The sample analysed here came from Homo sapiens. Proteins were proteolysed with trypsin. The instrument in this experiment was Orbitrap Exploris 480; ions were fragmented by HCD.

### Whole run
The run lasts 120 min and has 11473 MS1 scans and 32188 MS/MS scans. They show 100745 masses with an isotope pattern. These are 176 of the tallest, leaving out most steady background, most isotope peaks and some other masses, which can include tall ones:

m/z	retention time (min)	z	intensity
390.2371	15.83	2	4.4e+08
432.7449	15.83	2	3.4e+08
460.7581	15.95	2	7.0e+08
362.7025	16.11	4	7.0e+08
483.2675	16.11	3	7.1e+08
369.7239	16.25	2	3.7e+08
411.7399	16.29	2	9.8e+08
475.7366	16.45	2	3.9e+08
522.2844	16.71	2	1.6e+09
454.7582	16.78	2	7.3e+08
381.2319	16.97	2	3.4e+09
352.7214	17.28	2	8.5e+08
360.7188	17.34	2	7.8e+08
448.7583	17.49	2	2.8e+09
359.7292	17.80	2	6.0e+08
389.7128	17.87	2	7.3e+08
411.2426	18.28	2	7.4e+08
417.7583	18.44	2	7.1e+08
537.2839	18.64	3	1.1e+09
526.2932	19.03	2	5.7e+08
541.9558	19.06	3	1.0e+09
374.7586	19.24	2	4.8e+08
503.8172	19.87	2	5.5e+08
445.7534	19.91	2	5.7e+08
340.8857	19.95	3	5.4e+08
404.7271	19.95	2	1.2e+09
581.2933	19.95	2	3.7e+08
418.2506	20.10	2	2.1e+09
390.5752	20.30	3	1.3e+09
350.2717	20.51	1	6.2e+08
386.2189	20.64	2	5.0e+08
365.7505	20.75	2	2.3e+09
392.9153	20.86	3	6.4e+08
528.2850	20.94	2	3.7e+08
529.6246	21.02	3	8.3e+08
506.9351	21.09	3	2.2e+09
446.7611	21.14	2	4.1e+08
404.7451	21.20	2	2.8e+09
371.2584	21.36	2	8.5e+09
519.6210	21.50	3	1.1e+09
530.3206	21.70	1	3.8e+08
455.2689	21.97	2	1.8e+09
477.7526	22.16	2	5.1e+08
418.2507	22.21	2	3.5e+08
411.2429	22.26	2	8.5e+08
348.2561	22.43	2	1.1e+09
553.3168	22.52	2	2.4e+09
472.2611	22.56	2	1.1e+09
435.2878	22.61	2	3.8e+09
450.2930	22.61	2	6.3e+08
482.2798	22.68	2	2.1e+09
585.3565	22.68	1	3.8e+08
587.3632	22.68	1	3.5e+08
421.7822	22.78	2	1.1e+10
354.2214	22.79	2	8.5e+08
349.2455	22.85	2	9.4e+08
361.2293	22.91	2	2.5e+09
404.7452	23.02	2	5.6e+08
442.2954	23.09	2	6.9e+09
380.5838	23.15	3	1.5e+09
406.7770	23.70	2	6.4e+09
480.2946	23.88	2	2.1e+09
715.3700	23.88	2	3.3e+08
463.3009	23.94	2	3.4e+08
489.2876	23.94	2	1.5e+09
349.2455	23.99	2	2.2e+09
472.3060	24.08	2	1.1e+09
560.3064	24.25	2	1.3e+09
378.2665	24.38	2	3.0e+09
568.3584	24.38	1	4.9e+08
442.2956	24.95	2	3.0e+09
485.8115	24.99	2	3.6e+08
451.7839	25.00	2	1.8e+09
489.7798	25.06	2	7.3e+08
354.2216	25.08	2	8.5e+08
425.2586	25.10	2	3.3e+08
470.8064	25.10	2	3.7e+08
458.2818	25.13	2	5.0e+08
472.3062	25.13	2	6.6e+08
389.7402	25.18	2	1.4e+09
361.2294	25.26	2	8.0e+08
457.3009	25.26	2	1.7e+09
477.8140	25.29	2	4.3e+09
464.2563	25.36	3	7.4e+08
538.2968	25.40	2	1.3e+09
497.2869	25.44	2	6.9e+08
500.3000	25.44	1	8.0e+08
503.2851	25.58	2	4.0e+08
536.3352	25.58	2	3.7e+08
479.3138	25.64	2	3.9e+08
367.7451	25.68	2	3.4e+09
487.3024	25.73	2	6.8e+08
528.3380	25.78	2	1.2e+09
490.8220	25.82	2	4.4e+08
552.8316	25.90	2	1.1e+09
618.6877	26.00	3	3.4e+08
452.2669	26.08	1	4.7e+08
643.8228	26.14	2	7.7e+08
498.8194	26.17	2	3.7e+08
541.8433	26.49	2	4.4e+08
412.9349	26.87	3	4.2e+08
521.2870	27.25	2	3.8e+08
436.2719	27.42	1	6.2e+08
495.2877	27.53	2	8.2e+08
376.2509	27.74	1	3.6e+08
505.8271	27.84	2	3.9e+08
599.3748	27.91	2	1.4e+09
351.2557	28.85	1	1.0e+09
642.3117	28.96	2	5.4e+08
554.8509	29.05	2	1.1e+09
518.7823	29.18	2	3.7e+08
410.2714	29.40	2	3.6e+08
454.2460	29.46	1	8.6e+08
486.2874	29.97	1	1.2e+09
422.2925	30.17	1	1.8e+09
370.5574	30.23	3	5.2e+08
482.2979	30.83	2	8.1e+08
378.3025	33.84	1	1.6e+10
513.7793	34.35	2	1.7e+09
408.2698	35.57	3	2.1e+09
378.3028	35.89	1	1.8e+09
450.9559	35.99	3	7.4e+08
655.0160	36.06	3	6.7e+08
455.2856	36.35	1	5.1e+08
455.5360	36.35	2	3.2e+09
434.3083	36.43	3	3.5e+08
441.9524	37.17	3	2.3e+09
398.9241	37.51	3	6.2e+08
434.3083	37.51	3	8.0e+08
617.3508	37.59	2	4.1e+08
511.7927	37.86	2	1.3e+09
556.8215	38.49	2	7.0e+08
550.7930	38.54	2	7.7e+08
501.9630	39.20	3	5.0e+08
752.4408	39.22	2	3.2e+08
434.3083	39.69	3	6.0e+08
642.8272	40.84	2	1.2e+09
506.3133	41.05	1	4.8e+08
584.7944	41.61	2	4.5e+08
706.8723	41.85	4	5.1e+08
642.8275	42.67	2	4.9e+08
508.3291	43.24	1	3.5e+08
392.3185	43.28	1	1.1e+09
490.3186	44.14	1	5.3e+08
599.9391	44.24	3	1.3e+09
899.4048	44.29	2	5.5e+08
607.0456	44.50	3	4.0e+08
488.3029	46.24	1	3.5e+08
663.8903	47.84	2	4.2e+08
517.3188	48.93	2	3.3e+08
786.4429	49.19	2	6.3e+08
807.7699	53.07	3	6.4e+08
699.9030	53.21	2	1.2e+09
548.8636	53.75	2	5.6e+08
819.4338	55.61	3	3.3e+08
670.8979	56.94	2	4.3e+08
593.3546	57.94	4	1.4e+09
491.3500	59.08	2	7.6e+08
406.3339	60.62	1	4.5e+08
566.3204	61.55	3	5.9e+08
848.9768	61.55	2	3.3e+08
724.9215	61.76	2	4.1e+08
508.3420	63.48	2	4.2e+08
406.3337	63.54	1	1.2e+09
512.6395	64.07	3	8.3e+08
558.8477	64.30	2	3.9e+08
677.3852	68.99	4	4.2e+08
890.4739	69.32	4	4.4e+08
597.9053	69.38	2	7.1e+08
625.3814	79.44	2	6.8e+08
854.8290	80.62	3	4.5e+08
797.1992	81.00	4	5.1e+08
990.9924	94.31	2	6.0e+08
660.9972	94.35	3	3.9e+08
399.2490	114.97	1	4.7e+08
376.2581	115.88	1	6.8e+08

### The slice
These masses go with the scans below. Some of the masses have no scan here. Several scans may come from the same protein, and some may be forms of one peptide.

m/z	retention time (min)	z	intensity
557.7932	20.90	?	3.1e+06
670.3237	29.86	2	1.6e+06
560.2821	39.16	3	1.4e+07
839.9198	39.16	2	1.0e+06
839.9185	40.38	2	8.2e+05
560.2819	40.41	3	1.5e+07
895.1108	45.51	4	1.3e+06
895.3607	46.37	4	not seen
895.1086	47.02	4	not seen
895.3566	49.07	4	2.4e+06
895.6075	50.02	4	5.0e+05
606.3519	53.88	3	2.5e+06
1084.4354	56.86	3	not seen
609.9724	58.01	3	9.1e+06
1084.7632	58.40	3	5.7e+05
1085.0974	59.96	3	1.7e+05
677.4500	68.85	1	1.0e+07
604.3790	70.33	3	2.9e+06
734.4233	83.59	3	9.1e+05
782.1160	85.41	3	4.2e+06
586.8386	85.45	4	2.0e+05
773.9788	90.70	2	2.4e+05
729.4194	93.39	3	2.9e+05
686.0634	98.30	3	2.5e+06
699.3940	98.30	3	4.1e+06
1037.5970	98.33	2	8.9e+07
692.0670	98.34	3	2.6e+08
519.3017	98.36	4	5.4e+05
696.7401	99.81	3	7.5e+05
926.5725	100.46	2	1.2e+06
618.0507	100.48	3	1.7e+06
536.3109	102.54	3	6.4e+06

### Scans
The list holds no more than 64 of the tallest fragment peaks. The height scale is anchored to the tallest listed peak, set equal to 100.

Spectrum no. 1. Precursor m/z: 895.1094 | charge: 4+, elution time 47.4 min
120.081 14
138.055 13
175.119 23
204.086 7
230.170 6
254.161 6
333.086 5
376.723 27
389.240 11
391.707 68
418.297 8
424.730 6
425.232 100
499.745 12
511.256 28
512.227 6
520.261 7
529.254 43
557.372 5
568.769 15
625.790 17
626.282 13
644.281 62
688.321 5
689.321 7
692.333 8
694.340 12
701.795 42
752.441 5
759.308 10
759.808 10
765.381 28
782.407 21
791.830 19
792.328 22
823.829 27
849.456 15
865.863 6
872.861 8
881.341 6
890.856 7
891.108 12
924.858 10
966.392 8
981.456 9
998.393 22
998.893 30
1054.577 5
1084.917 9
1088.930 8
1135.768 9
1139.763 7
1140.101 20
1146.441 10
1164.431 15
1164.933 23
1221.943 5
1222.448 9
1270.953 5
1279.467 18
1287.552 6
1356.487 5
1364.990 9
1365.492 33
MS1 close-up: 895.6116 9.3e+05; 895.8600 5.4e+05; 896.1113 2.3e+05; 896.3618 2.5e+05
Hits: {"[+304.2071]-LRC[+57.0215]N[+0.9840]GDNDC[+57.0215]GDFSDEDDC[+57.0215]ESEPRPPC[+57.0215]R": "99%"}
Protein: Complement component C9 (C9, P02748)
Peak assignments: 175.12 is y1 | 529.25 is y4 | 782.41 is y6 | 391.71 is y6^2 | 499.75 is y8^2 | 1287.55 is y10 | 644.28 is y10^2 | 701.80 is y11^2 | 759.31 is y12^2 | 823.83 is y13^2 | 881.34 is y14^2 | 924.86 is y15^2 | 998.39 is y16^2 | 1164.43 is y19^2 | 1221.94 is y20^2 | 1364.99 is y23^2 | 418.30 is b1 | 849.46 is b4 | 425.23 is b4^2 | 511.26 is b6^2 | 625.79 is b8^2 | 791.83 is b11^2 | 966.39 is b14^2 | 512.23 is y4-17 | 765.38 is y6-17 | 981.46 is y8-17 | 1356.49 is y23-17^2 | 557.37 is b2-17 | 890.86 is prec-17^4 | 254.16 is int. PR | 333.09 is int. C[+57.0215]N[+0.9840]G | 120.08 is imm. F | 759.81 is y12^2 13C | 792.33 is b11^2 13C | 891.11 is prec-17^4 13C | 998.89 is y16^2 13C | 1164.93 is y19^2 13C | 1222.45 is y20^2 13C

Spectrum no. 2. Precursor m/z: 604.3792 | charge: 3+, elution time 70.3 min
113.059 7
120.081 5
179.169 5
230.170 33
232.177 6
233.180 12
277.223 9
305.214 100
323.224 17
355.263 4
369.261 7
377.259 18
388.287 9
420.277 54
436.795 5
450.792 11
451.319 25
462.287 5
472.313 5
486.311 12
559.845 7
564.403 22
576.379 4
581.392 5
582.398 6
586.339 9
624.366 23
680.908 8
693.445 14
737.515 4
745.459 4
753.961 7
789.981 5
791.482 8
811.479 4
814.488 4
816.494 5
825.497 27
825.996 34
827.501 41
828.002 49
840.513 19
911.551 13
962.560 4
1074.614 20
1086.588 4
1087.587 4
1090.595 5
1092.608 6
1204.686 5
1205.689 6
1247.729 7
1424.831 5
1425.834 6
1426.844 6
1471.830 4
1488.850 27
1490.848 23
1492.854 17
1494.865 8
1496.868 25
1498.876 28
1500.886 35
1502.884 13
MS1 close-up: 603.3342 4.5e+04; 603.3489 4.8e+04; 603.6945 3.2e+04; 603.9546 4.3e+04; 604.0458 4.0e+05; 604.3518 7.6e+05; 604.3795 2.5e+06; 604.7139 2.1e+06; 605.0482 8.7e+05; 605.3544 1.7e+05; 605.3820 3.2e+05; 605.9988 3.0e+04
Hits: {"[+304.2071]-K[+304.2071]YAFELK[+304.2071]": "99%"}
Protein: Complement component C9 (C9, P02748) (or a close relative)
Peak assignments: 451.32 is y1 | 564.40 is y2 | 693.45 is y3 | 840.51 is y4 | 911.55 is y5 | 1074.61 is y6 | 737.52 is b1 | 369.26 is b1^2 | 450.79 is b2^2 | 486.31 is b3^2 | 559.85 is b4^2 | 1247.73 is b5 | 624.37 is b5^2 | 680.91 is b6^2 | 120.08 is imm. F | 305.21 is whole tag

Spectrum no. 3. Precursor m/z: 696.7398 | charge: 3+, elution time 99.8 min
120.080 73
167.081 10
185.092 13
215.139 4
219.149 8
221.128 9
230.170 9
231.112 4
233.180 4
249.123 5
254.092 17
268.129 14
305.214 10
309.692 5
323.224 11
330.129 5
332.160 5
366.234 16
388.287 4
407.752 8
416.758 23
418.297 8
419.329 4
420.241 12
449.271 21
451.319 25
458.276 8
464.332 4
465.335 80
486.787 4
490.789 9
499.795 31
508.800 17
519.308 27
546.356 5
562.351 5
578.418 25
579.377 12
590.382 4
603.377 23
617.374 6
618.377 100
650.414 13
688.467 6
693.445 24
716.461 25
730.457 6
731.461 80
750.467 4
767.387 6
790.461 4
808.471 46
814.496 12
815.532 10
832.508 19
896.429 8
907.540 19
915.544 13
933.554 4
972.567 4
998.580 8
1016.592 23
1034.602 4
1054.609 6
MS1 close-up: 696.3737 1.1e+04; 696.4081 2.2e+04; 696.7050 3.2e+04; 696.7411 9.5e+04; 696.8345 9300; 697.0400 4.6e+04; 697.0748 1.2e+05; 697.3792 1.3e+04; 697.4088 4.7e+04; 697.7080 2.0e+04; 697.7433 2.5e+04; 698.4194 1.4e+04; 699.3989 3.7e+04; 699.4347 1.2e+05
Hits: unidentified

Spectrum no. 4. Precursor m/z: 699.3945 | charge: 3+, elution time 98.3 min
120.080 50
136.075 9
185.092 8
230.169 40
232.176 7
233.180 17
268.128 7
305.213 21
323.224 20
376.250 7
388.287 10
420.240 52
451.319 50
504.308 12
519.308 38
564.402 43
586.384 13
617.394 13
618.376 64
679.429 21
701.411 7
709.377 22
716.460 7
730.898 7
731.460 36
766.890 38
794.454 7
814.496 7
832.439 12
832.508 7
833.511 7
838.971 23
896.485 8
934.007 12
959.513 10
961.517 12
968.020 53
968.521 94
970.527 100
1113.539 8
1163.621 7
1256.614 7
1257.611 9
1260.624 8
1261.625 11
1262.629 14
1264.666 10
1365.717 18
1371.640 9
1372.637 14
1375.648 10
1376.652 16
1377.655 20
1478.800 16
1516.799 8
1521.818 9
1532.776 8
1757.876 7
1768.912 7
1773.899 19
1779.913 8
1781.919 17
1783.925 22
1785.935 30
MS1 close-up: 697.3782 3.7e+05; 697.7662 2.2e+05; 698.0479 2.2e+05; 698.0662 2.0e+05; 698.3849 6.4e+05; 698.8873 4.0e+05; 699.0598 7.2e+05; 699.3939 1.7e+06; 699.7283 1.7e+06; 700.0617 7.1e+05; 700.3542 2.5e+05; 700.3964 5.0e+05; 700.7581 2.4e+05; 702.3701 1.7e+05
Hits: {"[+304.2071]-DVVLTTTFVDDIK[+304.2071] plus a sodium ion in place of a proton (+21.982 Da), site not determined": "90%"}
Protein: Complement component C9 (C9, P02748)
Peak assignments: 451.32 is y1 | 564.40 is y2 | 679.43 is y3 | 1163.62 is y7 | 1264.67 is y8 | 1365.72 is y9 | 1478.80 is y10 | 838.97 is y12^2 | 420.24 is b1 | 519.31 is b2 | 618.38 is b3 | 731.46 is b4 | 832.51 is b5 | 1532.78 is b11 | 730.90 is y10-18^2 | 814.50 is b5-18 | 120.08 is imm. F | 305.21 is whole tag | 833.51 is b5 13C

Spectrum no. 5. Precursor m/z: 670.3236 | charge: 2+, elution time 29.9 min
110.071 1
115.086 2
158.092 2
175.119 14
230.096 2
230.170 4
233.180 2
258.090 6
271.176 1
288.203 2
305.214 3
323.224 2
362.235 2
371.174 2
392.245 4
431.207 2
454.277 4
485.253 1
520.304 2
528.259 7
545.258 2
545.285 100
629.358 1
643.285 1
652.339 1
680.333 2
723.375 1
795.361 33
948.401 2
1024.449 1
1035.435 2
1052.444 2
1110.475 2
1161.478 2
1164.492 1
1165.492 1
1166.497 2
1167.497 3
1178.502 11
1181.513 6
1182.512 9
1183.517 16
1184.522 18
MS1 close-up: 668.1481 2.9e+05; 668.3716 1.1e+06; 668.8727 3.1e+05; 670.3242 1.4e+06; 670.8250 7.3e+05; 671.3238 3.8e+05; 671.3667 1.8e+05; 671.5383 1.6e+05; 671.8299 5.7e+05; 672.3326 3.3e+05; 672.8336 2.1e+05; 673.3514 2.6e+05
Hits: {"[+304.2071]-SQC[+57.0215]DPC[+57.0215]LR": "99%"}
Protein: Complement component C9 (C9, P02748)
Peak assignments: 175.12 is y1 | 288.20 is y2 | 545.29 is y4 | 948.40 is y7 | 392.25 is b1 | 520.30 is b2 | 680.33 is b3 | 795.36 is b4 | 1052.44 is b6 | 158.09 is y1-17 | 271.18 is y2-17 | 431.21 is y3-17 | 528.26 is y4-17 | 643.29 is y5-17 | 652.34 is a3 | 1024.45 is a6 | 230.10 is int. PC[+57.0215]-28 | 258.09 is int. PC[+57.0215] | 371.17 is int. PC[+57.0215]L | 305.21 is whole tag

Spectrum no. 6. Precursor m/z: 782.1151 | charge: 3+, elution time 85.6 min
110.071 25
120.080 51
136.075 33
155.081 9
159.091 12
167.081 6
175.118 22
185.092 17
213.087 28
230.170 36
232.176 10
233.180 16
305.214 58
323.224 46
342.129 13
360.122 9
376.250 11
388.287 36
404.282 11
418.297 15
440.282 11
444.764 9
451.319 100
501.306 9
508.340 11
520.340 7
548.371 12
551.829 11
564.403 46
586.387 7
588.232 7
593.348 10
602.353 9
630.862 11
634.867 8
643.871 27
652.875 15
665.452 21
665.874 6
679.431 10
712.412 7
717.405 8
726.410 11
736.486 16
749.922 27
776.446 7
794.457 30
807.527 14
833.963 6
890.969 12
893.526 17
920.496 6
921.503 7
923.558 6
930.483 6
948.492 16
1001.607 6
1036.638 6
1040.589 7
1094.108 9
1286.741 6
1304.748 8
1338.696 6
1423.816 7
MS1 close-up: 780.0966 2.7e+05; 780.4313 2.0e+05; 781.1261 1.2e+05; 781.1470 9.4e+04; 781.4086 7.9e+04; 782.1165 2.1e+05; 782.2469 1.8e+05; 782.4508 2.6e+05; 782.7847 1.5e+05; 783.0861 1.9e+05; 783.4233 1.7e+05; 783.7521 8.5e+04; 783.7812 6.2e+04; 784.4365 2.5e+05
Against scan 4, the neutral mass is about 248.16 Da heavier. Shared peaks include that scan's y1, y2 and y3.
Hits: {"[+304.2071]-NRDVVLTTTFVDDIK[+304.2071]": "99%"}
Protein: Complement component C9 (C9, P02748)
Peak assignments: 451.32 is y1 | 564.40 is y2 | 679.43 is y3 | 794.46 is y4 | 893.53 is y5 | 1040.59 is y6 | 444.76 is b5^2 | 1001.61 is b6 | 501.31 is b6^2 | 551.83 is b7^2 | 602.35 is b8^2 | 1304.75 is b9 | 652.88 is b9^2 | 726.41 is b10^2 | 890.97 is b13^2 | 593.35 is b8-18^2 | 1286.74 is b9-18 | 643.87 is b9-18^2 | 717.41 is b10-18^2 | 776.45 is prec-17^3 | 120.08 is imm. F | 305.21 is whole tag

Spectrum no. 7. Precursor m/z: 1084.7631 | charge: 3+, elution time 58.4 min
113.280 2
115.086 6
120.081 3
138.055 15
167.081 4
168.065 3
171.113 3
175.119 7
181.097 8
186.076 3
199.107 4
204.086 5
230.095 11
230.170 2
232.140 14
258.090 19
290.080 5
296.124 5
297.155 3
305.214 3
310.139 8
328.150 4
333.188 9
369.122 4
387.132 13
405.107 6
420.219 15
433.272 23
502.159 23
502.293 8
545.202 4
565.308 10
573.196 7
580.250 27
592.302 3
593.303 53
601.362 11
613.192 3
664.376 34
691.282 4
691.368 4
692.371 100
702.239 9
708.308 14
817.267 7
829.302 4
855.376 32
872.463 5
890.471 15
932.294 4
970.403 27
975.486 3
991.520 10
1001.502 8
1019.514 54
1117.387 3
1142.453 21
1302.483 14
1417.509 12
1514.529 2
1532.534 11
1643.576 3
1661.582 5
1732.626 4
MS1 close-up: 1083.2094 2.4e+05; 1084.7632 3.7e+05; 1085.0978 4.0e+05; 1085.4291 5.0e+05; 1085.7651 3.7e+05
Hits: {"[+304.2071]-QC[+57.0215]VPTEPC[+57.0215]EDAEDDC[+57.0215]GN[+0.9840]DFQC[+57.0215]STGR": "98%"}
Protein: Complement component C9 (C9, P02748)
Peak assignments: 175.12 is y1 | 232.14 is y2 | 333.19 is y3 | 420.22 is y4 | 580.25 is y5 | 708.31 is y6 | 855.38 is y7 | 970.40 is y8 | 1142.45 is y10 | 1302.48 is y11 | 1417.51 is y12 | 1532.53 is y13 | 1661.58 is y14 | 1732.63 is y15 | 1117.39 is y19^2 | 433.27 is b1 | 593.30 is b2 | 692.37 is b3 | 890.47 is b5 | 1019.51 is b6 | 691.28 is y6-17 | 1514.53 is y13-18 | 1643.58 is y14-18 | 872.46 is b5-18 | 1001.50 is b6-18 | 565.31 is a2 | 664.38 is a3 | 991.52 is a6 | 171.11 is int. PT-28 | 181.10 is int. PT-18 | 199.11 is int. PT | 230.10 is int. PC[+57.0215]-28 | 258.09 is int. PC[+57.0215] | 290.08 is int. C[+57.0215]E | 310.14 is int. PTE-18 | 328.15 is int. PTE | 369.12 is int. EPC[+57.0215]-18 | 387.13 is int. EPC[+57.0215] | 405.11 is int. C[+57.0215]ED | 502.16 is int. PC[+57.0215]ED | 573.20 is int. PC[+57.0215]EDA | 702.24 is int. PC[+57.0215]EDAE | 120.08 is imm. F | 305.21 is whole tag

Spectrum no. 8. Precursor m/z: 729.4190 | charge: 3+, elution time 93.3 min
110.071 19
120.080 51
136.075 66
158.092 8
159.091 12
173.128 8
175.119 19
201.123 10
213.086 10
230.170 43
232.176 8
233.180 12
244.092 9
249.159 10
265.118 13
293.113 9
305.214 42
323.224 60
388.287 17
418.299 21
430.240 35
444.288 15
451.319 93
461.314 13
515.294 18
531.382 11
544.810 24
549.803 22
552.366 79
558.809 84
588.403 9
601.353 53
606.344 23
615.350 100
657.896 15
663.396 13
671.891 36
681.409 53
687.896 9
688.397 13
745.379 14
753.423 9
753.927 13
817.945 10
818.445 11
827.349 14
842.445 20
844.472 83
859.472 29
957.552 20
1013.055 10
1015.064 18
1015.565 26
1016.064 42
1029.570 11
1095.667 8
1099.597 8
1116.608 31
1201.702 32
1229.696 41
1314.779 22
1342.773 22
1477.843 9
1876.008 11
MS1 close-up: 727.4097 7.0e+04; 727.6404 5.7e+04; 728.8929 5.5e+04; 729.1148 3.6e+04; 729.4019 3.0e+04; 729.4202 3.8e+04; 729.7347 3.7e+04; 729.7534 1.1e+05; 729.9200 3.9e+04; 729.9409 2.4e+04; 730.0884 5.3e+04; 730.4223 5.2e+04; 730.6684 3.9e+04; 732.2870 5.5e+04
Hits: {"[+304.2071]-RPWN[+0.9840]VASLIYETK[+304.2071]": "95%"}
Protein: Complement component C9 (C9, P02748)
Peak assignments: 451.32 is y1 | 552.37 is y2 | 681.41 is y3 | 844.47 is y4 | 957.55 is y5 | 461.31 is b1 | 859.47 is b4 | 430.24 is b4^2 | 1029.57 is b6 | 515.29 is b6^2 | 1116.61 is b7 | 558.81 is b7^2 | 1229.70 is b8 | 615.35 is b8^2 | 1342.77 is b9 | 671.89 is b9^2 | 753.42 is b10^2 | 817.95 is b11^2 | 663.40 is y3-18 | 842.45 is b4-17 | 549.80 is b7-18^2 | 606.34 is b8-18^2 | 1201.70 is a8 | 1314.78 is a9 | 173.13 is int. SL-28 | 201.12 is int. SL | 265.12 is int. YE-28 | 293.11 is int. YE | 136.08 is imm. Y | 159.09 is imm. W | 305.21 is whole tag | 753.93 is b10^2 13C | 818.45 is b11^2 13C

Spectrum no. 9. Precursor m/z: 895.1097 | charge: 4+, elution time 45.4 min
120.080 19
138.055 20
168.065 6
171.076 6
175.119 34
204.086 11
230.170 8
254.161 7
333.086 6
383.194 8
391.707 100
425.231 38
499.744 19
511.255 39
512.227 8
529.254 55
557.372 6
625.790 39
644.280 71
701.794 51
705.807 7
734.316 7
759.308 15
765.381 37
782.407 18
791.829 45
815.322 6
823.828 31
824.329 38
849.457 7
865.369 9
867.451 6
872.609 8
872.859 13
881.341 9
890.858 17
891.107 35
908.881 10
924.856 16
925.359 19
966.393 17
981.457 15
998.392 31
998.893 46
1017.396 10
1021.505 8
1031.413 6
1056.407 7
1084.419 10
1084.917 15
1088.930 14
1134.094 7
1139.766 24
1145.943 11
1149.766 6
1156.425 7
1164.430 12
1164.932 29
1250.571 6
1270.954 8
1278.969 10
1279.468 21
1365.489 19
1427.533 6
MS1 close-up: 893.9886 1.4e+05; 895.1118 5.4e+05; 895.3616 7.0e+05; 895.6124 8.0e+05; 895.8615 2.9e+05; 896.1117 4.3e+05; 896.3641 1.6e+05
Same precursor as scan 1, but 2 min earlier. Recurring here: scan 1's y10^2, y11^2, y12^2, y13^2, y14^2, y15^2, y16^2 and y19^2.
Hits: {"[+304.2071]-LRC[+57.0215]N[+0.9840]GDNDC[+57.0215]GDFSDEDDC[+57.0215]ESEPRPPC[+57.0215]R": "99%"}
Protein: Complement component C9 (C9, P02748)
Peak assignments: 175.12 is y1 | 529.25 is y4 | 782.41 is y6 | 391.71 is y6^2 | 499.74 is y8^2 | 644.28 is y10^2 | 701.79 is y11^2 | 759.31 is y12^2 | 823.83 is y13^2 | 881.34 is y14^2 | 924.86 is y15^2 | 998.39 is y16^2 | 1084.42 is y18^2 | 1164.43 is y19^2 | 1278.97 is y21^2 | 849.46 is b4 | 425.23 is b4^2 | 1021.51 is b6 | 511.26 is b6^2 | 1250.57 is b8 | 625.79 is b8^2 | 705.81 is b9^2 | 734.32 is b10^2 | 791.83 is b11^2 | 865.37 is b12^2 | 908.88 is b13^2 | 966.39 is b14^2 | 1145.94 is b17^2 | 512.23 is y4-17 | 765.38 is y6-17 | 383.19 is y6-17^2 | 981.46 is y8-17 | 815.32 is y13-17^2 | 557.37 is b2-17 | 890.86 is prec-17^4 | 254.16 is int. PR | 333.09 is int. C[+57.0215]N[+0.9840]G | 120.08 is imm. F | 824.33 is y13^2 13C | 891.11 is prec-17^4 13C | 925.36 is y15^2 13C | 998.89 is y16^2 13C | 1084.92 is y18^2 13C | 1164.93 is y19^2 13C | 1279.47 is y21^2 13C

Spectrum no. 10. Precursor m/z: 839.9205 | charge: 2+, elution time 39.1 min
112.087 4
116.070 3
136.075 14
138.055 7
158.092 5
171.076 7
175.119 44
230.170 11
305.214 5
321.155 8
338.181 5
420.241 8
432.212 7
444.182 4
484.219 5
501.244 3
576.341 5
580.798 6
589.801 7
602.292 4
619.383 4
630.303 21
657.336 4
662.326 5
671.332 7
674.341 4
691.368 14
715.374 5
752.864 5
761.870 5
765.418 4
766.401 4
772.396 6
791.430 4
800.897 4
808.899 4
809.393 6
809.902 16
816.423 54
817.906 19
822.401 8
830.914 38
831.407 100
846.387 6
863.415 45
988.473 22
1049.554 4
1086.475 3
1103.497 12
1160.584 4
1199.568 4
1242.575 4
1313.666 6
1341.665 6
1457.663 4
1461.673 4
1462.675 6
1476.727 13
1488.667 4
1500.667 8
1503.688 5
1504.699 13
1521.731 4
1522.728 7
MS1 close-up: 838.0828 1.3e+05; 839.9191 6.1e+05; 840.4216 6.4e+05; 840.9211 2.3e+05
Hits: {"[+304.2071]-DRDGN[+0.9840]TLTYYR": "99%"}
Protein: Complement component C9 (C9, P02748)
Peak assignments: 175.12 is y1 | 338.18 is y2 | 501.24 is y3 | 602.29 is y4 | 715.37 is y5 | 816.42 is y6 | 988.47 is y8 | 1103.50 is y9 | 630.30 is y10^2 | 420.24 is b1 | 576.34 is b2 | 691.37 is b3 | 863.42 is b5 | 432.21 is b5^2 | 589.80 is b8^2 | 1341.67 is b9 | 671.33 is b9^2 | 752.86 is b10^2 | 158.09 is y1-17 | 321.16 is y2-17 | 484.22 is y3-17 | 1086.48 is y9-17 | 1242.58 is y10-17 | 674.34 is b3-17 | 846.39 is b5-17 | 1160.58 is b8-18 | 580.80 is b8-18^2 | 662.33 is b9-18^2 | 1313.67 is a9 | 830.91 is prec-18^2 | 831.41 is prec-17^2 | 444.18 is int. RDGN[+0.9840] | 112.09 is imm. R-17 | 136.08 is imm. Y | 305.21 is whole tag

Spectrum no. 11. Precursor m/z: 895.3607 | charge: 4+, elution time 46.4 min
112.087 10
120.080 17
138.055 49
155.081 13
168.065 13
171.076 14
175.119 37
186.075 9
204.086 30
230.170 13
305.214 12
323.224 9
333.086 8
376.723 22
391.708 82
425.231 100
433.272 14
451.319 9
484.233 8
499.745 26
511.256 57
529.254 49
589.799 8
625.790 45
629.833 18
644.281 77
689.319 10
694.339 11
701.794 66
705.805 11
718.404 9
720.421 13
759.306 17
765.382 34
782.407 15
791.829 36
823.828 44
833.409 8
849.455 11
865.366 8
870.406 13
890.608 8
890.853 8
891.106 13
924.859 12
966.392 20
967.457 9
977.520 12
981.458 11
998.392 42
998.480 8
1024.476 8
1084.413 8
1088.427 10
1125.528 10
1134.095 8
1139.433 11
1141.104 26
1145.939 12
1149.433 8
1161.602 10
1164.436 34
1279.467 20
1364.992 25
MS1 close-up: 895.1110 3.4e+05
Hits: {"[+304.2071]-LRC[+57.0215]N[+0.9840]GDNDC[+57.0215]GDFSDEDDC[+57.0215]ESEPRPPC[+57.0215]R at M+1": "90%"}
Protein: Complement component C9 (C9, P02748)
Peak assignments: 175.12 is y1 | 529.25 is y4 | 782.41 is y6 | 391.71 is y6^2 | 998.48 is y8 | 499.75 is y8^2 | 644.28 is y10^2 | 701.79 is y11^2 | 759.31 is y12^2 | 823.83 is y13^2 | 924.86 is y15^2 | 998.39 is y16^2 | 1084.41 is y18^2 | 1164.44 is y19^2 | 1364.99 is y23^2 | 849.46 is b4 | 425.23 is b4^2 | 511.26 is b6^2 | 625.79 is b8^2 | 705.81 is b9^2 | 791.83 is b11^2 | 865.37 is b12^2 | 966.39 is b14^2 | 1088.43 is b16^2 | 1145.94 is b17^2 | 765.38 is y6-17 | 981.46 is y8-17 | 890.61 is prec-18^4 | 890.85 is prec-17^4 | 333.09 is int. C[+57.0215]N[+0.9840]G | 112.09 is imm. R-17 | 120.08 is imm. F | 305.21 is whole tag | 891.11 is prec-17^4 13C

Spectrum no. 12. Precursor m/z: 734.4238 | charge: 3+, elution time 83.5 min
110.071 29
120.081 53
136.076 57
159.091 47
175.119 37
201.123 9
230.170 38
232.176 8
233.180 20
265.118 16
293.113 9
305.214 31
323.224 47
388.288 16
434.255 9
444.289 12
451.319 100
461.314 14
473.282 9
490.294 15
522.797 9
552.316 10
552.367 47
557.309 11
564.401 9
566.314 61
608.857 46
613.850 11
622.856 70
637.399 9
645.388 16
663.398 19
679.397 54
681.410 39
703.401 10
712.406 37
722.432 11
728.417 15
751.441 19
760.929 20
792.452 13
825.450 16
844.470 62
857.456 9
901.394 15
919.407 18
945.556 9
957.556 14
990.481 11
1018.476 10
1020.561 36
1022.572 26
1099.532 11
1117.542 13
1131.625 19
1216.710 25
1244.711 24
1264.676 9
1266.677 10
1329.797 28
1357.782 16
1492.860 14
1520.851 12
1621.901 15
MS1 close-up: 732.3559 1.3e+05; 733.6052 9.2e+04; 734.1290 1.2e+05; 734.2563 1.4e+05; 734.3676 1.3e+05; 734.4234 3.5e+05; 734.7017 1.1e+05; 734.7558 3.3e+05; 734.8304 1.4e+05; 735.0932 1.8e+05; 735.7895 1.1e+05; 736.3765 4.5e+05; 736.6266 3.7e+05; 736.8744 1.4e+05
Hits: {"[+304.2071]-RP[+15.9949]WNVASLIYETK[+304.2071]": "50%", "[+304.2071]-RPW[+15.9949]NVASLIYETK[+304.2071]": "25%", "other": "25%"}
Localization is not certain.
Protein: Complement component C9 (C9, P02748), if the peptide is right
Peak assignments, taking the likeliest candidate: 451.32 is y1 | 552.37 is y2 | 681.41 is y3 | 844.47 is y4 | 957.56 is y5 | 461.31 is b1 | 522.80 is b6^2 | 1131.63 is b7 | 566.31 is b7^2 | 1244.71 is b8 | 622.86 is b8^2 | 1357.78 is b9 | 679.40 is b9^2 | 1520.85 is b10 | 760.93 is b10^2 | 825.45 is b11^2 | 663.40 is y3-18 | 712.41 is y10-18^2 | 857.46 is b4-17 | 557.31 is b7-18^2 | 613.85 is b8-18^2 | 1216.71 is a8 | 1329.80 is a9 | 1492.86 is a10 | 728.42 is prec-18^3 | 201.12 is int. SL | 265.12 is int. YE-28 | 293.11 is int. YE | 136.08 is imm. Y | 159.09 is imm. W | 305.21 is whole tag

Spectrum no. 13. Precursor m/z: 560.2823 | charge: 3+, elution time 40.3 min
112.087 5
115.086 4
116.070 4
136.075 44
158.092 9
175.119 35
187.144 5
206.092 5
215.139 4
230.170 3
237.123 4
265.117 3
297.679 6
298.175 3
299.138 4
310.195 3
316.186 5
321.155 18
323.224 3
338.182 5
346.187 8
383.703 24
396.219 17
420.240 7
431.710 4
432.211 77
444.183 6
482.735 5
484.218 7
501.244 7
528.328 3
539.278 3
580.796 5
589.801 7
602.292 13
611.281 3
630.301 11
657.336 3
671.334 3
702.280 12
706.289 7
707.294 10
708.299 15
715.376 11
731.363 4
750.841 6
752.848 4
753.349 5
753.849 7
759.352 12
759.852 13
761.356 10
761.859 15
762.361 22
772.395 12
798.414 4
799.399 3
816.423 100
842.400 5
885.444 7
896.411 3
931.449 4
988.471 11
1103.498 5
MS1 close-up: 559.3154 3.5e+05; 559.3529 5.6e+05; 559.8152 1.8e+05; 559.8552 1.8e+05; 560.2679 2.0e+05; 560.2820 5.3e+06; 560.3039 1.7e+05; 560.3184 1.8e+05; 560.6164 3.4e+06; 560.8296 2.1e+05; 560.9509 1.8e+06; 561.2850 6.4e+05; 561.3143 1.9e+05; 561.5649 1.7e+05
The same neutral mass as scan 10, in a different charge state. Shared peaks include scan 10's y2, y3, y4, y5, y6, y8, y9 and y10^2.
Hits: {"[+304.2071]-DRDGN[+0.9840]TLTYYR": "99%"}
Protein: Complement component C9 (C9, P02748)
Peak assignments: 175.12 is y1 | 338.18 is y2 | 501.24 is y3 | 602.29 is y4 | 715.38 is y5 | 816.42 is y6 | 931.45 is y7 | 988.47 is y8 | 1103.50 is y9 | 630.30 is y10^2 | 420.24 is b1 | 346.19 is b3^2 | 432.21 is b5^2 | 482.74 is b6^2 | 539.28 is b7^2 | 589.80 is b8^2 | 671.33 is b9^2 | 158.09 is y1-17 | 321.16 is y2-17 | 484.22 is y3-17 | 798.41 is y6-18 | 799.40 is y6-17 | 731.36 is b4-17 | 580.80 is b8-18^2 | 187.14 is int. TL-28 | 215.14 is int. TL | 237.12 is int. TY-28 | 265.12 is int. TY | 298.18 is int. TLT-18 | 316.19 is int. TLT | 444.18 is int. RDGN[+0.9840] | 112.09 is imm. R-17 | 136.08 is imm. Y

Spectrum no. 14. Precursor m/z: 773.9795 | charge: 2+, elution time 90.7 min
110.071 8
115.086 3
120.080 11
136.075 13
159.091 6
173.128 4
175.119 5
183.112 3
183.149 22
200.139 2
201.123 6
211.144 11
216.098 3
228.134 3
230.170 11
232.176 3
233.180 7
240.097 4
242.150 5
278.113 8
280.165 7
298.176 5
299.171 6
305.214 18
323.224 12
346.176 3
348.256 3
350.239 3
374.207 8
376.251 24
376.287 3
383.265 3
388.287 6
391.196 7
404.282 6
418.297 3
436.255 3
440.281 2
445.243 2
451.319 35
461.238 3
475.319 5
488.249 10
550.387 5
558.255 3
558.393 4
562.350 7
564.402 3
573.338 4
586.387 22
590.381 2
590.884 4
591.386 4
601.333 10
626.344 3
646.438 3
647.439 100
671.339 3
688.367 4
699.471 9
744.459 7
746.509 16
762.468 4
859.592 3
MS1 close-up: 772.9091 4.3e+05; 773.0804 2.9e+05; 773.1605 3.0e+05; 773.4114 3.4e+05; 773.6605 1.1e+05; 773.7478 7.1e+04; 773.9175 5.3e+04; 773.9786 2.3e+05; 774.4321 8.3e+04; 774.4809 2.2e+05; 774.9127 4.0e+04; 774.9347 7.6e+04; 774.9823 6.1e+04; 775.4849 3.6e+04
Hits: {"LSPIYNLVPVK[+304.2071]": "99%"}
Protein: Complement component C9 (C9, P02748)
Peak assignments: 451.32 is y1 | 550.39 is y2 | 647.44 is y3 | 746.51 is y4 | 859.59 is y5 | 201.12 is b2 | 298.18 is b3 | 688.37 is b6 | 183.11 is b2-18 | 280.17 is b3-18 | 671.34 is b6-17 | 173.13 is a2 | 374.21 is int. PIY | 391.20 is int. IYN | 461.24 is int. SPIY | 488.25 is int. PIYN | 601.33 is int. PIYNL | 136.08 is imm. Y | 305.21 is whole tag

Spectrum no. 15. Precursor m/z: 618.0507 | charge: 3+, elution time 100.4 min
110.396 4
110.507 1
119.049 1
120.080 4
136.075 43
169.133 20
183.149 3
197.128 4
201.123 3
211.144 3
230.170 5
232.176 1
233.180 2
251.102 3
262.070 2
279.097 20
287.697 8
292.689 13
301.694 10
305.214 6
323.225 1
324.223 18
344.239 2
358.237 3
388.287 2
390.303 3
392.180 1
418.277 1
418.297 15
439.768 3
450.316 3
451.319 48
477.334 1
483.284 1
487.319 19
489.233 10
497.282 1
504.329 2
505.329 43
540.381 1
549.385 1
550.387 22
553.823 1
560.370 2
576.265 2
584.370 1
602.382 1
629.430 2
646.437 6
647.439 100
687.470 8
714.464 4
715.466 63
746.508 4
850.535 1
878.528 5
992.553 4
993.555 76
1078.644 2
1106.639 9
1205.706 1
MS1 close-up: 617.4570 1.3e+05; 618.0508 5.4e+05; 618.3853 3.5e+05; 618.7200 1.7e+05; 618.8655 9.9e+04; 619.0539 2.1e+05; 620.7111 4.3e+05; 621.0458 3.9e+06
Relative to scan 14, this peptide measures about 305.19 Da heavier. Shared peaks include scan 14's y1, y2, y3 and y4. Moved by the same mass: that scan's b6 to 993.56.
Hits: {"[+304.2071]-LSPIYN[+0.9840]LVPVK[+304.2071]": "99%"}
Protein: Complement component C9 (C9, P02748)
Peak assignments: 451.32 is y1 | 550.39 is y2 | 647.44 is y3 | 324.22 is y3^2 | 746.51 is y4 | 418.30 is b1 | 505.33 is b2 | 602.38 is b3 | 715.47 is b4 | 878.53 is b5 | 993.56 is b6 | 1106.64 is b7 | 1205.71 is b8 | 629.43 is y3-18 | 487.32 is b2-18 | 584.37 is b3-18 | 390.30 is a1 | 477.33 is a2 | 687.47 is a4 | 850.54 is a5 | 1078.64 is a7 | 169.13 is int. VP-28 | 183.15 is int. PI-28 | 197.13 is int. VP | 211.14 is int. PI | 251.10 is int. YN[+0.9840]-28 | 279.10 is int. YN[+0.9840] | 392.18 is int. IYN[+0.9840] | 489.23 is int. PIYN[+0.9840] | 136.08 is imm. Y | 305.21 is whole tag

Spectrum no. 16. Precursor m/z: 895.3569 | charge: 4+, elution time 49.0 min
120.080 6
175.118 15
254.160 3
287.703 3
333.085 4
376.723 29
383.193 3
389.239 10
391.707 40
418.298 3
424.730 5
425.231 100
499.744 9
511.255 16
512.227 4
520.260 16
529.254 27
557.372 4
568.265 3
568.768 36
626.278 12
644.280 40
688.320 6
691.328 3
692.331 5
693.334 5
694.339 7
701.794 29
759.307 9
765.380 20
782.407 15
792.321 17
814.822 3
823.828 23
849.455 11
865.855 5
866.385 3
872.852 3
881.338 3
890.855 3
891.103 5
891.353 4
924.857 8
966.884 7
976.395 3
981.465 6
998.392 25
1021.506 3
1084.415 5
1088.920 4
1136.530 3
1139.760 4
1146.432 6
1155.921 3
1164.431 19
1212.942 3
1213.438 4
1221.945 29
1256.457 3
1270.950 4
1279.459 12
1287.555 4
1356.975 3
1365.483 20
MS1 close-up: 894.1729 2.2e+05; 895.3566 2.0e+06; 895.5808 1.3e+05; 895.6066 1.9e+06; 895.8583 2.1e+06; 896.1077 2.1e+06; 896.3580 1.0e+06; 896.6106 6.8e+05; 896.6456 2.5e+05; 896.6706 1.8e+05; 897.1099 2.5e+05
Compared with scan 9, the neutral mass is about 0.99 Da heavier. The peaks in common include that scan's y11^2, y12^2, y13^2, y14^2, y15^2, y16^2, y18^2 and y19^2. Shifted by that mass, divided by the ion's charge: scan 9's b8^2 to 626.28, b11^2 to 792.32, b12^2 to 865.86, b14^2 to 966.88, b17^2 to 1146.43.
Hits: {"[+304.2071]-LRC[+57.0215]N[+0.9840]GDN[+0.9840]DC[+57.0215]GDFSDEDDC[+57.0215]ESEPRPPC[+57.0215]R": "99%"}
Protein: Complement component C9 (C9, P02748)
Peak assignments: 175.12 is y1 | 529.25 is y4 | 782.41 is y6 | 391.71 is y6^2 | 499.74 is y8^2 | 1287.56 is y10 | 644.28 is y10^2 | 701.79 is y11^2 | 759.31 is y12^2 | 823.83 is y13^2 | 881.34 is y14^2 | 924.86 is y15^2 | 998.39 is y16^2 | 1084.42 is y18^2 | 1164.43 is y19^2 | 1221.95 is y20^2 | 1279.46 is y21^2 | 1365.48 is y23^2 | 418.30 is b1 | 287.70 is b2^2 | 849.46 is b4 | 425.23 is b4^2 | 1021.51 is b6 | 511.26 is b6^2 | 1136.53 is b7 | 568.77 is b7^2 | 626.28 is b8^2 | 792.32 is b11^2 | 865.86 is b12^2 | 966.88 is b14^2 | 1088.92 is b16^2 | 1146.43 is b17^2 | 512.23 is y4-17 | 765.38 is y6-17 | 383.19 is y6-17^2 | 814.82 is y13-18^2 | 1155.92 is y19-17^2 | 1212.94 is y20-18^2 | 1213.44 is y20-17^2 | 1270.95 is y21-17^2 | 1356.98 is y23-17^2 | 557.37 is b2-17 | 890.86 is prec-18^4 | 891.10 is prec-17^4 | 254.16 is int. PR | 333.09 is int. C[+57.0215]N[+0.9840]G | 120.08 is imm. F | 891.35 is prec-17^4 13C

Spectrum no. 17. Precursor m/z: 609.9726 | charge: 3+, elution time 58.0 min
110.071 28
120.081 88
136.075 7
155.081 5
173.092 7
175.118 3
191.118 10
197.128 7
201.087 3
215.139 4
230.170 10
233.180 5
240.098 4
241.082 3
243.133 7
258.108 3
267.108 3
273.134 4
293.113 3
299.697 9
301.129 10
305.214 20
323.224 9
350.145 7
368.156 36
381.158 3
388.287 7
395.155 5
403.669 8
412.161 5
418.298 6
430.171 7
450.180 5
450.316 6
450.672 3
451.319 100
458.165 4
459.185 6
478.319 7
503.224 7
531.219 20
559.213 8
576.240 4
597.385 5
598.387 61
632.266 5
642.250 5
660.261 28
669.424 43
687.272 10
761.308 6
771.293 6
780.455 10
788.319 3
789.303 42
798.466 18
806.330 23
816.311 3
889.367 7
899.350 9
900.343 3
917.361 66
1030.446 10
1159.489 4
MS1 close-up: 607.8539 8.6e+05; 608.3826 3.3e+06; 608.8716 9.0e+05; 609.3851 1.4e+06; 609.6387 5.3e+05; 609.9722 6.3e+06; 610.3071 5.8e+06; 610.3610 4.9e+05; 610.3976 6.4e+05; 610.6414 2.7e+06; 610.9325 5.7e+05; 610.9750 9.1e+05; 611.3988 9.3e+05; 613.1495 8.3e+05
Hits: {"TEHYEEQIEAFK[+304.2071]": "99%"}
Protein: Complement component C9 (C9, P02748)
Peak assignments: 451.32 is y1 | 598.39 is y2 | 299.70 is y2^2 | 669.42 is y3 | 798.47 is y4 | 368.16 is b3 | 531.22 is b4 | 660.26 is b5 | 789.30 is b6 | 395.16 is b6^2 | 917.36 is b7 | 459.19 is b7^2 | 1030.45 is b8 | 1159.49 is b9 | 780.46 is y4-18 | 350.15 is b3-18 | 642.25 is b5-18 | 771.29 is b6-18 | 899.35 is b7-18 | 900.34 is b7-17 | 450.18 is b7-18^2 | 450.67 is b7-17^2 | 503.22 is a4 | 632.27 is a5 | 761.31 is a6 | 889.37 is a7 | 173.09 is int. EA-28 | 201.09 is int. EA | 215.14 is int. IE-28 | 240.10 is int. EQ-18 | 243.13 is int. IE | 258.11 is int. EQ | 267.11 is int. EH | 273.13 is int. HY-28 | 293.11 is int. YE | 301.13 is int. HY | 412.16 is int. EHY-18 | 430.17 is int. EHY | 559.21 is int. EHYE | 110.07 is imm. H | 120.08 is imm. F | 136.08 is imm. Y | 305.21 is whole tag

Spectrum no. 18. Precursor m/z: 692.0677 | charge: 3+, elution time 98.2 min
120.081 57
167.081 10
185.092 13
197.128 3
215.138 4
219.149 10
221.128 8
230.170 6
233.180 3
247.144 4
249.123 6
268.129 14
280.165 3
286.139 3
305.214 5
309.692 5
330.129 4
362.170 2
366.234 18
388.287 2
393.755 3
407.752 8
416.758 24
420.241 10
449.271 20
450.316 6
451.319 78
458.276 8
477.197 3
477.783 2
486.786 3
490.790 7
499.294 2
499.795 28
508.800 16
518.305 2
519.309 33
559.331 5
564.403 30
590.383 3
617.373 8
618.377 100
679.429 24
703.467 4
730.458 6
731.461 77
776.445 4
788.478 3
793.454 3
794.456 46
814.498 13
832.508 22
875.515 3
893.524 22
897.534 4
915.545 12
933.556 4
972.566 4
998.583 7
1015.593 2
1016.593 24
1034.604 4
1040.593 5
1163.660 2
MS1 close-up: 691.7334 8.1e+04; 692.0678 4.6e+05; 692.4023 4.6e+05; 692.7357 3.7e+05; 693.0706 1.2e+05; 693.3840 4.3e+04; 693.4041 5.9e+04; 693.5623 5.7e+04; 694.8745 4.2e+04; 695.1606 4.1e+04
Relative to scan 4, this peptide measures about 21.98 Da lighter. The peaks in common include scan 4's b1, b2, b3, b4, b5, y1, y2 and y3.
Hits: {"[+304.2071]-DVVLTTTFVDDIK[+304.2071]": "99%"}
Protein: Complement component C9 (C9, P02748)
Peak assignments: 451.32 is y1 | 564.40 is y2 | 679.43 is y3 | 794.46 is y4 | 893.52 is y5 | 1040.59 is y6 | 420.24 is b1 | 519.31 is b2 | 618.38 is b3 | 731.46 is b4 | 832.51 is b5 | 933.56 is b6 | 1034.60 is b7 | 776.45 is y4-18 | 875.52 is y5-18 | 814.50 is b5-18 | 915.55 is b6-18 | 1016.59 is b7-18 | 1163.66 is b8-18 | 590.38 is a3 | 703.47 is a4 | 197.13 is int. LT-18 | 215.14 is int. LT | 219.15 is int. FV-28 | 221.13 is int. TF-28 | 247.14 is int. FV | 249.12 is int. TF | 330.13 is int. VDD | 362.17 is int. FVD | 477.20 is int. FVDD | 120.08 is imm. F | 305.21 is whole tag

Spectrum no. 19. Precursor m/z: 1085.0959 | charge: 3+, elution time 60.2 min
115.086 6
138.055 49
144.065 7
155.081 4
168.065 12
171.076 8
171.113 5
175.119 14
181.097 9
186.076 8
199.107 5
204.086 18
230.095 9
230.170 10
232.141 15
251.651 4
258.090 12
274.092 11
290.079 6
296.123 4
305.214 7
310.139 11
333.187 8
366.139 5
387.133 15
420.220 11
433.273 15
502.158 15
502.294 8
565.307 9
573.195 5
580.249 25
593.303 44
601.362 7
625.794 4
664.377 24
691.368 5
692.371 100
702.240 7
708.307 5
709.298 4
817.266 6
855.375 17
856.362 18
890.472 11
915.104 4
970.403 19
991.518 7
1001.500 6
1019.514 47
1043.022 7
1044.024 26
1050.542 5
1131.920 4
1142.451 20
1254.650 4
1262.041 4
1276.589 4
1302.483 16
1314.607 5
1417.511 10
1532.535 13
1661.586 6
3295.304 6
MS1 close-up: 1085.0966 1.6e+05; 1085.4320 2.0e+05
Hits: {"[+304.2071]-QC[+57.0215]VPTEPC[+57.0215]EDAEDDC[+57.0215]GN[+0.9840]DFQC[+57.0215]STGR at M+1": "90%"}
Protein: Complement component C9 (C9, P02748)
Peak assignments: 175.12 is y1 | 232.14 is y2 | 333.19 is y3 | 420.22 is y4 | 580.25 is y5 | 708.31 is y6 | 855.38 is y7 | 970.40 is y8 | 1142.45 is y10 | 1302.48 is y11 | 1417.51 is y12 | 1532.54 is y13 | 1661.59 is y14 | 433.27 is b1 | 593.30 is b2 | 692.37 is b3 | 890.47 is b5 | 1019.51 is b6 | 1276.59 is b8 | 1001.50 is b6-18 | 565.31 is a2 | 664.38 is a3 | 991.52 is a6 | 171.11 is int. PT-28 | 181.10 is int. PT-18 | 199.11 is int. PT | 230.10 is int. PC[+57.0215]-28 | 258.09 is int. PC[+57.0215] | 290.08 is int. C[+57.0215]E | 387.13 is int. EPC[+57.0215] | 502.16 is int. PC[+57.0215]ED | 573.20 is int. PC[+57.0215]EDA | 702.24 is int. PC[+57.0215]EDAE | 305.21 is whole tag

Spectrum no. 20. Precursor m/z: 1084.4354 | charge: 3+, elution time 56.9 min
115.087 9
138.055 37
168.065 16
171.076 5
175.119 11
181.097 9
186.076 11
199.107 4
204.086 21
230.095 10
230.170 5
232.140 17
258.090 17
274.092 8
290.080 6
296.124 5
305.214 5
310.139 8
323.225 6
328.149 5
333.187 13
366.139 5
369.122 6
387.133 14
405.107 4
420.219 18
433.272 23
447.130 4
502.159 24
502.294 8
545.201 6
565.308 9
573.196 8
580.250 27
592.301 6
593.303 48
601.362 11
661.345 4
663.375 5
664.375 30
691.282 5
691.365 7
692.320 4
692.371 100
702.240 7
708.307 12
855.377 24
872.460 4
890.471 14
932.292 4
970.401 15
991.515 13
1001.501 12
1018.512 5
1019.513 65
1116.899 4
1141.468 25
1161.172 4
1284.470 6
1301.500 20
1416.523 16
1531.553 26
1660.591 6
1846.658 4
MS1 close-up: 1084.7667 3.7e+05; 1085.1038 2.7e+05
Compared with scan 7, the neutral mass is about 0.98 Da lighter. Recurring here: scan 7's y1, y2, y3, y4, y5, y6, y7 and y8. Moved by the same mass: scan 7's y10 to 1141.47, y11 to 1301.50, y12 to 1416.52, y13 to 1531.55, y14 to 1660.59.
Hits: {"[+304.2071]-QC[+57.0215]VPTEPC[+57.0215]EDAEDDC[+57.0215]GNDFQC[+57.0215]STGR": "99%"}
Protein: Complement component C9 (C9, P02748)
Peak assignments: 175.12 is y1 | 232.14 is y2 | 333.19 is y3 | 420.22 is y4 | 580.25 is y5 | 708.31 is y6 | 855.38 is y7 | 970.40 is y8 | 1141.47 is y10 | 1301.50 is y11 | 1416.52 is y12 | 1531.55 is y13 | 1660.59 is y14 | 1846.66 is y16 | 1116.90 is y19^2 | 433.27 is b1 | 593.30 is b2 | 692.37 is b3 | 890.47 is b5 | 1019.51 is b6 | 691.28 is y6-17 | 1284.47 is y11-17 | 872.46 is b5-18 | 1001.50 is b6-18 | 565.31 is a2 | 664.38 is a3 | 991.52 is a6 | 181.10 is int. PT-18 | 199.11 is int. PT | 230.10 is int. PC[+57.0215]-28 | 258.09 is int. PC[+57.0215] | 290.08 is int. C[+57.0215]E | 310.14 is int. PTE-18 | 328.15 is int. PTE | 369.12 is int. EPC[+57.0215]-18 | 387.13 is int. EPC[+57.0215] | 405.11 is int. C[+57.0215]ED | 447.13 is int. DC[+57.0215]GN | 502.16 is int. PC[+57.0215]ED | 573.20 is int. PC[+57.0215]EDA | 702.24 is int. PC[+57.0215]EDAE | 305.21 is whole tag

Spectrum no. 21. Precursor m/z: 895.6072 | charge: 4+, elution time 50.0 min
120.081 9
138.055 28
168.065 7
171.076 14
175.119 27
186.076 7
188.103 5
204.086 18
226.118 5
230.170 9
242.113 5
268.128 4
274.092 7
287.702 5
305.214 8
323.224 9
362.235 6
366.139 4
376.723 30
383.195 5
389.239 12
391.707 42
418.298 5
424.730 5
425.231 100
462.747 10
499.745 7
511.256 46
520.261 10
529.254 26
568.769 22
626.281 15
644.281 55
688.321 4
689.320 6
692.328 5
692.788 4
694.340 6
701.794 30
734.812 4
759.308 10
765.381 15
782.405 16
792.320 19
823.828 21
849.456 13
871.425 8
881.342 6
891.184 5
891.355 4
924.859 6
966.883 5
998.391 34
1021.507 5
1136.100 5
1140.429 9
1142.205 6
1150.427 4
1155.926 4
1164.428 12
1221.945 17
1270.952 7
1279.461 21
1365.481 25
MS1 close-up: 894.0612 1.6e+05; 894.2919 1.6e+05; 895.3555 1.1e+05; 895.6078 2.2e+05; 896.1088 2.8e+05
Hits: {"[+304.2071]-LRC[+57.0215]N[+0.9840]GDNDC[+57.0215]GDFSDEDDC[+57.0215]ESEPRPPC[+57.0215]R at M+2": "90%"}
Protein: Complement component C9 (C9, P02748)
Peak assignments: 175.12 is y1 | 529.25 is y4 | 782.41 is y6 | 391.71 is y6^2 | 499.75 is y8^2 | 644.28 is y10^2 | 701.79 is y11^2 | 759.31 is y12^2 | 823.83 is y13^2 | 881.34 is y14^2 | 924.86 is y15^2 | 998.39 is y16^2 | 1164.43 is y19^2 | 1221.95 is y20^2 | 418.30 is b1 | 287.70 is b2^2 | 849.46 is b4 | 425.23 is b4^2 | 1021.51 is b6 | 511.26 is b6^2 | 765.38 is y6-17 | 383.20 is y6-17^2 | 692.79 is y11-18^2 | 1155.93 is y19-17^2 | 120.08 is imm. F | 305.21 is whole tag

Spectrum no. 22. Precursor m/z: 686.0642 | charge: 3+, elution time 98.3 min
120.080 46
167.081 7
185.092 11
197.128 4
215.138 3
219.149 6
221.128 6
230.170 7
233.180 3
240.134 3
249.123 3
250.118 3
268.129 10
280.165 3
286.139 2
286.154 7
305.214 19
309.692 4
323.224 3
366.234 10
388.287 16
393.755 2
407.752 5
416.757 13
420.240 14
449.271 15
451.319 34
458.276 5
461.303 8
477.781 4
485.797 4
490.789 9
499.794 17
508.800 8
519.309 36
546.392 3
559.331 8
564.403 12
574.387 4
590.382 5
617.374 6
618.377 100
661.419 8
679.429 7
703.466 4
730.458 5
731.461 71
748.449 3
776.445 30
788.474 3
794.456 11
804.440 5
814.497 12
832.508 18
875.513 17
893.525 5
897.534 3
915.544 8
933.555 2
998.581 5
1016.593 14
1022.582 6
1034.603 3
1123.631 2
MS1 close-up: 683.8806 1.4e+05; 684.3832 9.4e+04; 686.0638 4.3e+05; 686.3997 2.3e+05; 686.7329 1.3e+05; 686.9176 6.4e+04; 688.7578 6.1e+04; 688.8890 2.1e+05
Hits: unidentified

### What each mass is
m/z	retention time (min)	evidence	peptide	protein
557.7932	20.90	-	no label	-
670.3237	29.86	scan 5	[+304.2071]-SQC[+57.0215]DPC[+57.0215]LR	C9
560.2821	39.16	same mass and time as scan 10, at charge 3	[+304.2071]-DRDGN[+0.9840]TLTYYR	C9
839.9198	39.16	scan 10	[+304.2071]-DRDGN[+0.9840]TLTYYR	C9
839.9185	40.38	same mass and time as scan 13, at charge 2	[+304.2071]-DRDGN[+0.9840]TLTYYR	C9
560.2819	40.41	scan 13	[+304.2071]-DRDGN[+0.9840]TLTYYR	C9
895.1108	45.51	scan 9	[+304.2071]-LRC[+57.0215]N[+0.9840]GDNDC[+57.0215]GDFSDEDDC[+57.0215]ESEPRPPC[+57.0215]R	C9
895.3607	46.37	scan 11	[+304.2071]-LRC[+57.0215]N[+0.9840]GDNDC[+57.0215]GDFSDEDDC[+57.0215]ESEPRPPC[+57.0215]R at M+1	C9
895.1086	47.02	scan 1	[+304.2071]-LRC[+57.0215]N[+0.9840]GDNDC[+57.0215]GDFSDEDDC[+57.0215]ESEPRPPC[+57.0215]R	C9
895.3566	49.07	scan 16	[+304.2071]-LRC[+57.0215]N[+0.9840]GDN[+0.9840]DC[+57.0215]GDFSDEDDC[+57.0215]ESEPRPPC[+57.0215]R	C9
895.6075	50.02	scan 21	[+304.2071]-LRC[+57.0215]N[+0.9840]GDNDC[+57.0215]GDFSDEDDC[+57.0215]ESEPRPPC[+57.0215]R at M+2	C9
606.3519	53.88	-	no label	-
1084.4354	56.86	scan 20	[+304.2071]-QC[+57.0215]VPTEPC[+57.0215]EDAEDDC[+57.0215]GNDFQC[+57.0215]STGR	C9
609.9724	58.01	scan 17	TEHYEEQIEAFK[+304.2071]	C9
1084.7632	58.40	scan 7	[+304.2071]-QC[+57.0215]VPTEPC[+57.0215]EDAEDDC[+57.0215]GN[+0.9840]DFQC[+57.0215]STGR	C9
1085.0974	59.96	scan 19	[+304.2071]-QC[+57.0215]VPTEPC[+57.0215]EDAEDDC[+57.0215]GN[+0.9840]DFQC[+57.0215]STGR at M+1	C9
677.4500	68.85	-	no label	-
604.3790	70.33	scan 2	[+304.2071]-K[+304.2071]YAFELK[+304.2071]	C9 (or a close relative)
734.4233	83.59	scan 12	[+304.2071]-RP[+15.9949]WNVASLIYETK[+304.2071] (only a guess)	C9, if the peptide is right
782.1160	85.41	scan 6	[+304.2071]-NRDVVLTTTFVDDIK[+304.2071]	C9
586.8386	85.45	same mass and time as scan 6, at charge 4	[+304.2071]-NRDVVLTTTFVDDIK[+304.2071]	C9
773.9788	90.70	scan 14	LSPIYNLVPVK[+304.2071]	C9
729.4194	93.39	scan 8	[+304.2071]-RPWN[+0.9840]VASLIYETK[+304.2071]	C9
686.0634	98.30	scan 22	no label	-
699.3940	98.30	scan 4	[+304.2071]-DVVLTTTFVDDIK[+304.2071], carrying a sodium ion in place of a proton (+21.982 Da) at an undetermined site	C9
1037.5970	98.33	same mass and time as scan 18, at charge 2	[+304.2071]-DVVLTTTFVDDIK[+304.2071]	C9
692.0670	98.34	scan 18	[+304.2071]-DVVLTTTFVDDIK[+304.2071]	C9
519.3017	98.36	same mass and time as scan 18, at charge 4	[+304.2071]-DVVLTTTFVDDIK[+304.2071]	C9
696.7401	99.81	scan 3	no label	-
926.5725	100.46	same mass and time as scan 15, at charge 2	[+304.2071]-LSPIYN[+0.9840]LVPVK[+304.2071]	C9
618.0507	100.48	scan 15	[+304.2071]-LSPIYN[+0.9840]LVPVK[+304.2071]	C9
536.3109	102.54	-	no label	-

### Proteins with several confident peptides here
- Scans 1, 2, 4, 5, 6, 7, 8, 9, 10, 11, 13, 14, 15, 16, 17, 18, 19, 20 and 21: 10 peptides of Complement component C9 (C9, P02748). These scans cover residues 52-59, 87-111, 117-143, 184-207, 214-225, 310-324, 435-441 and 473-483 of its 559 residues. 1 of the peptides could also come from a close relative. Scan 12 may belong here too.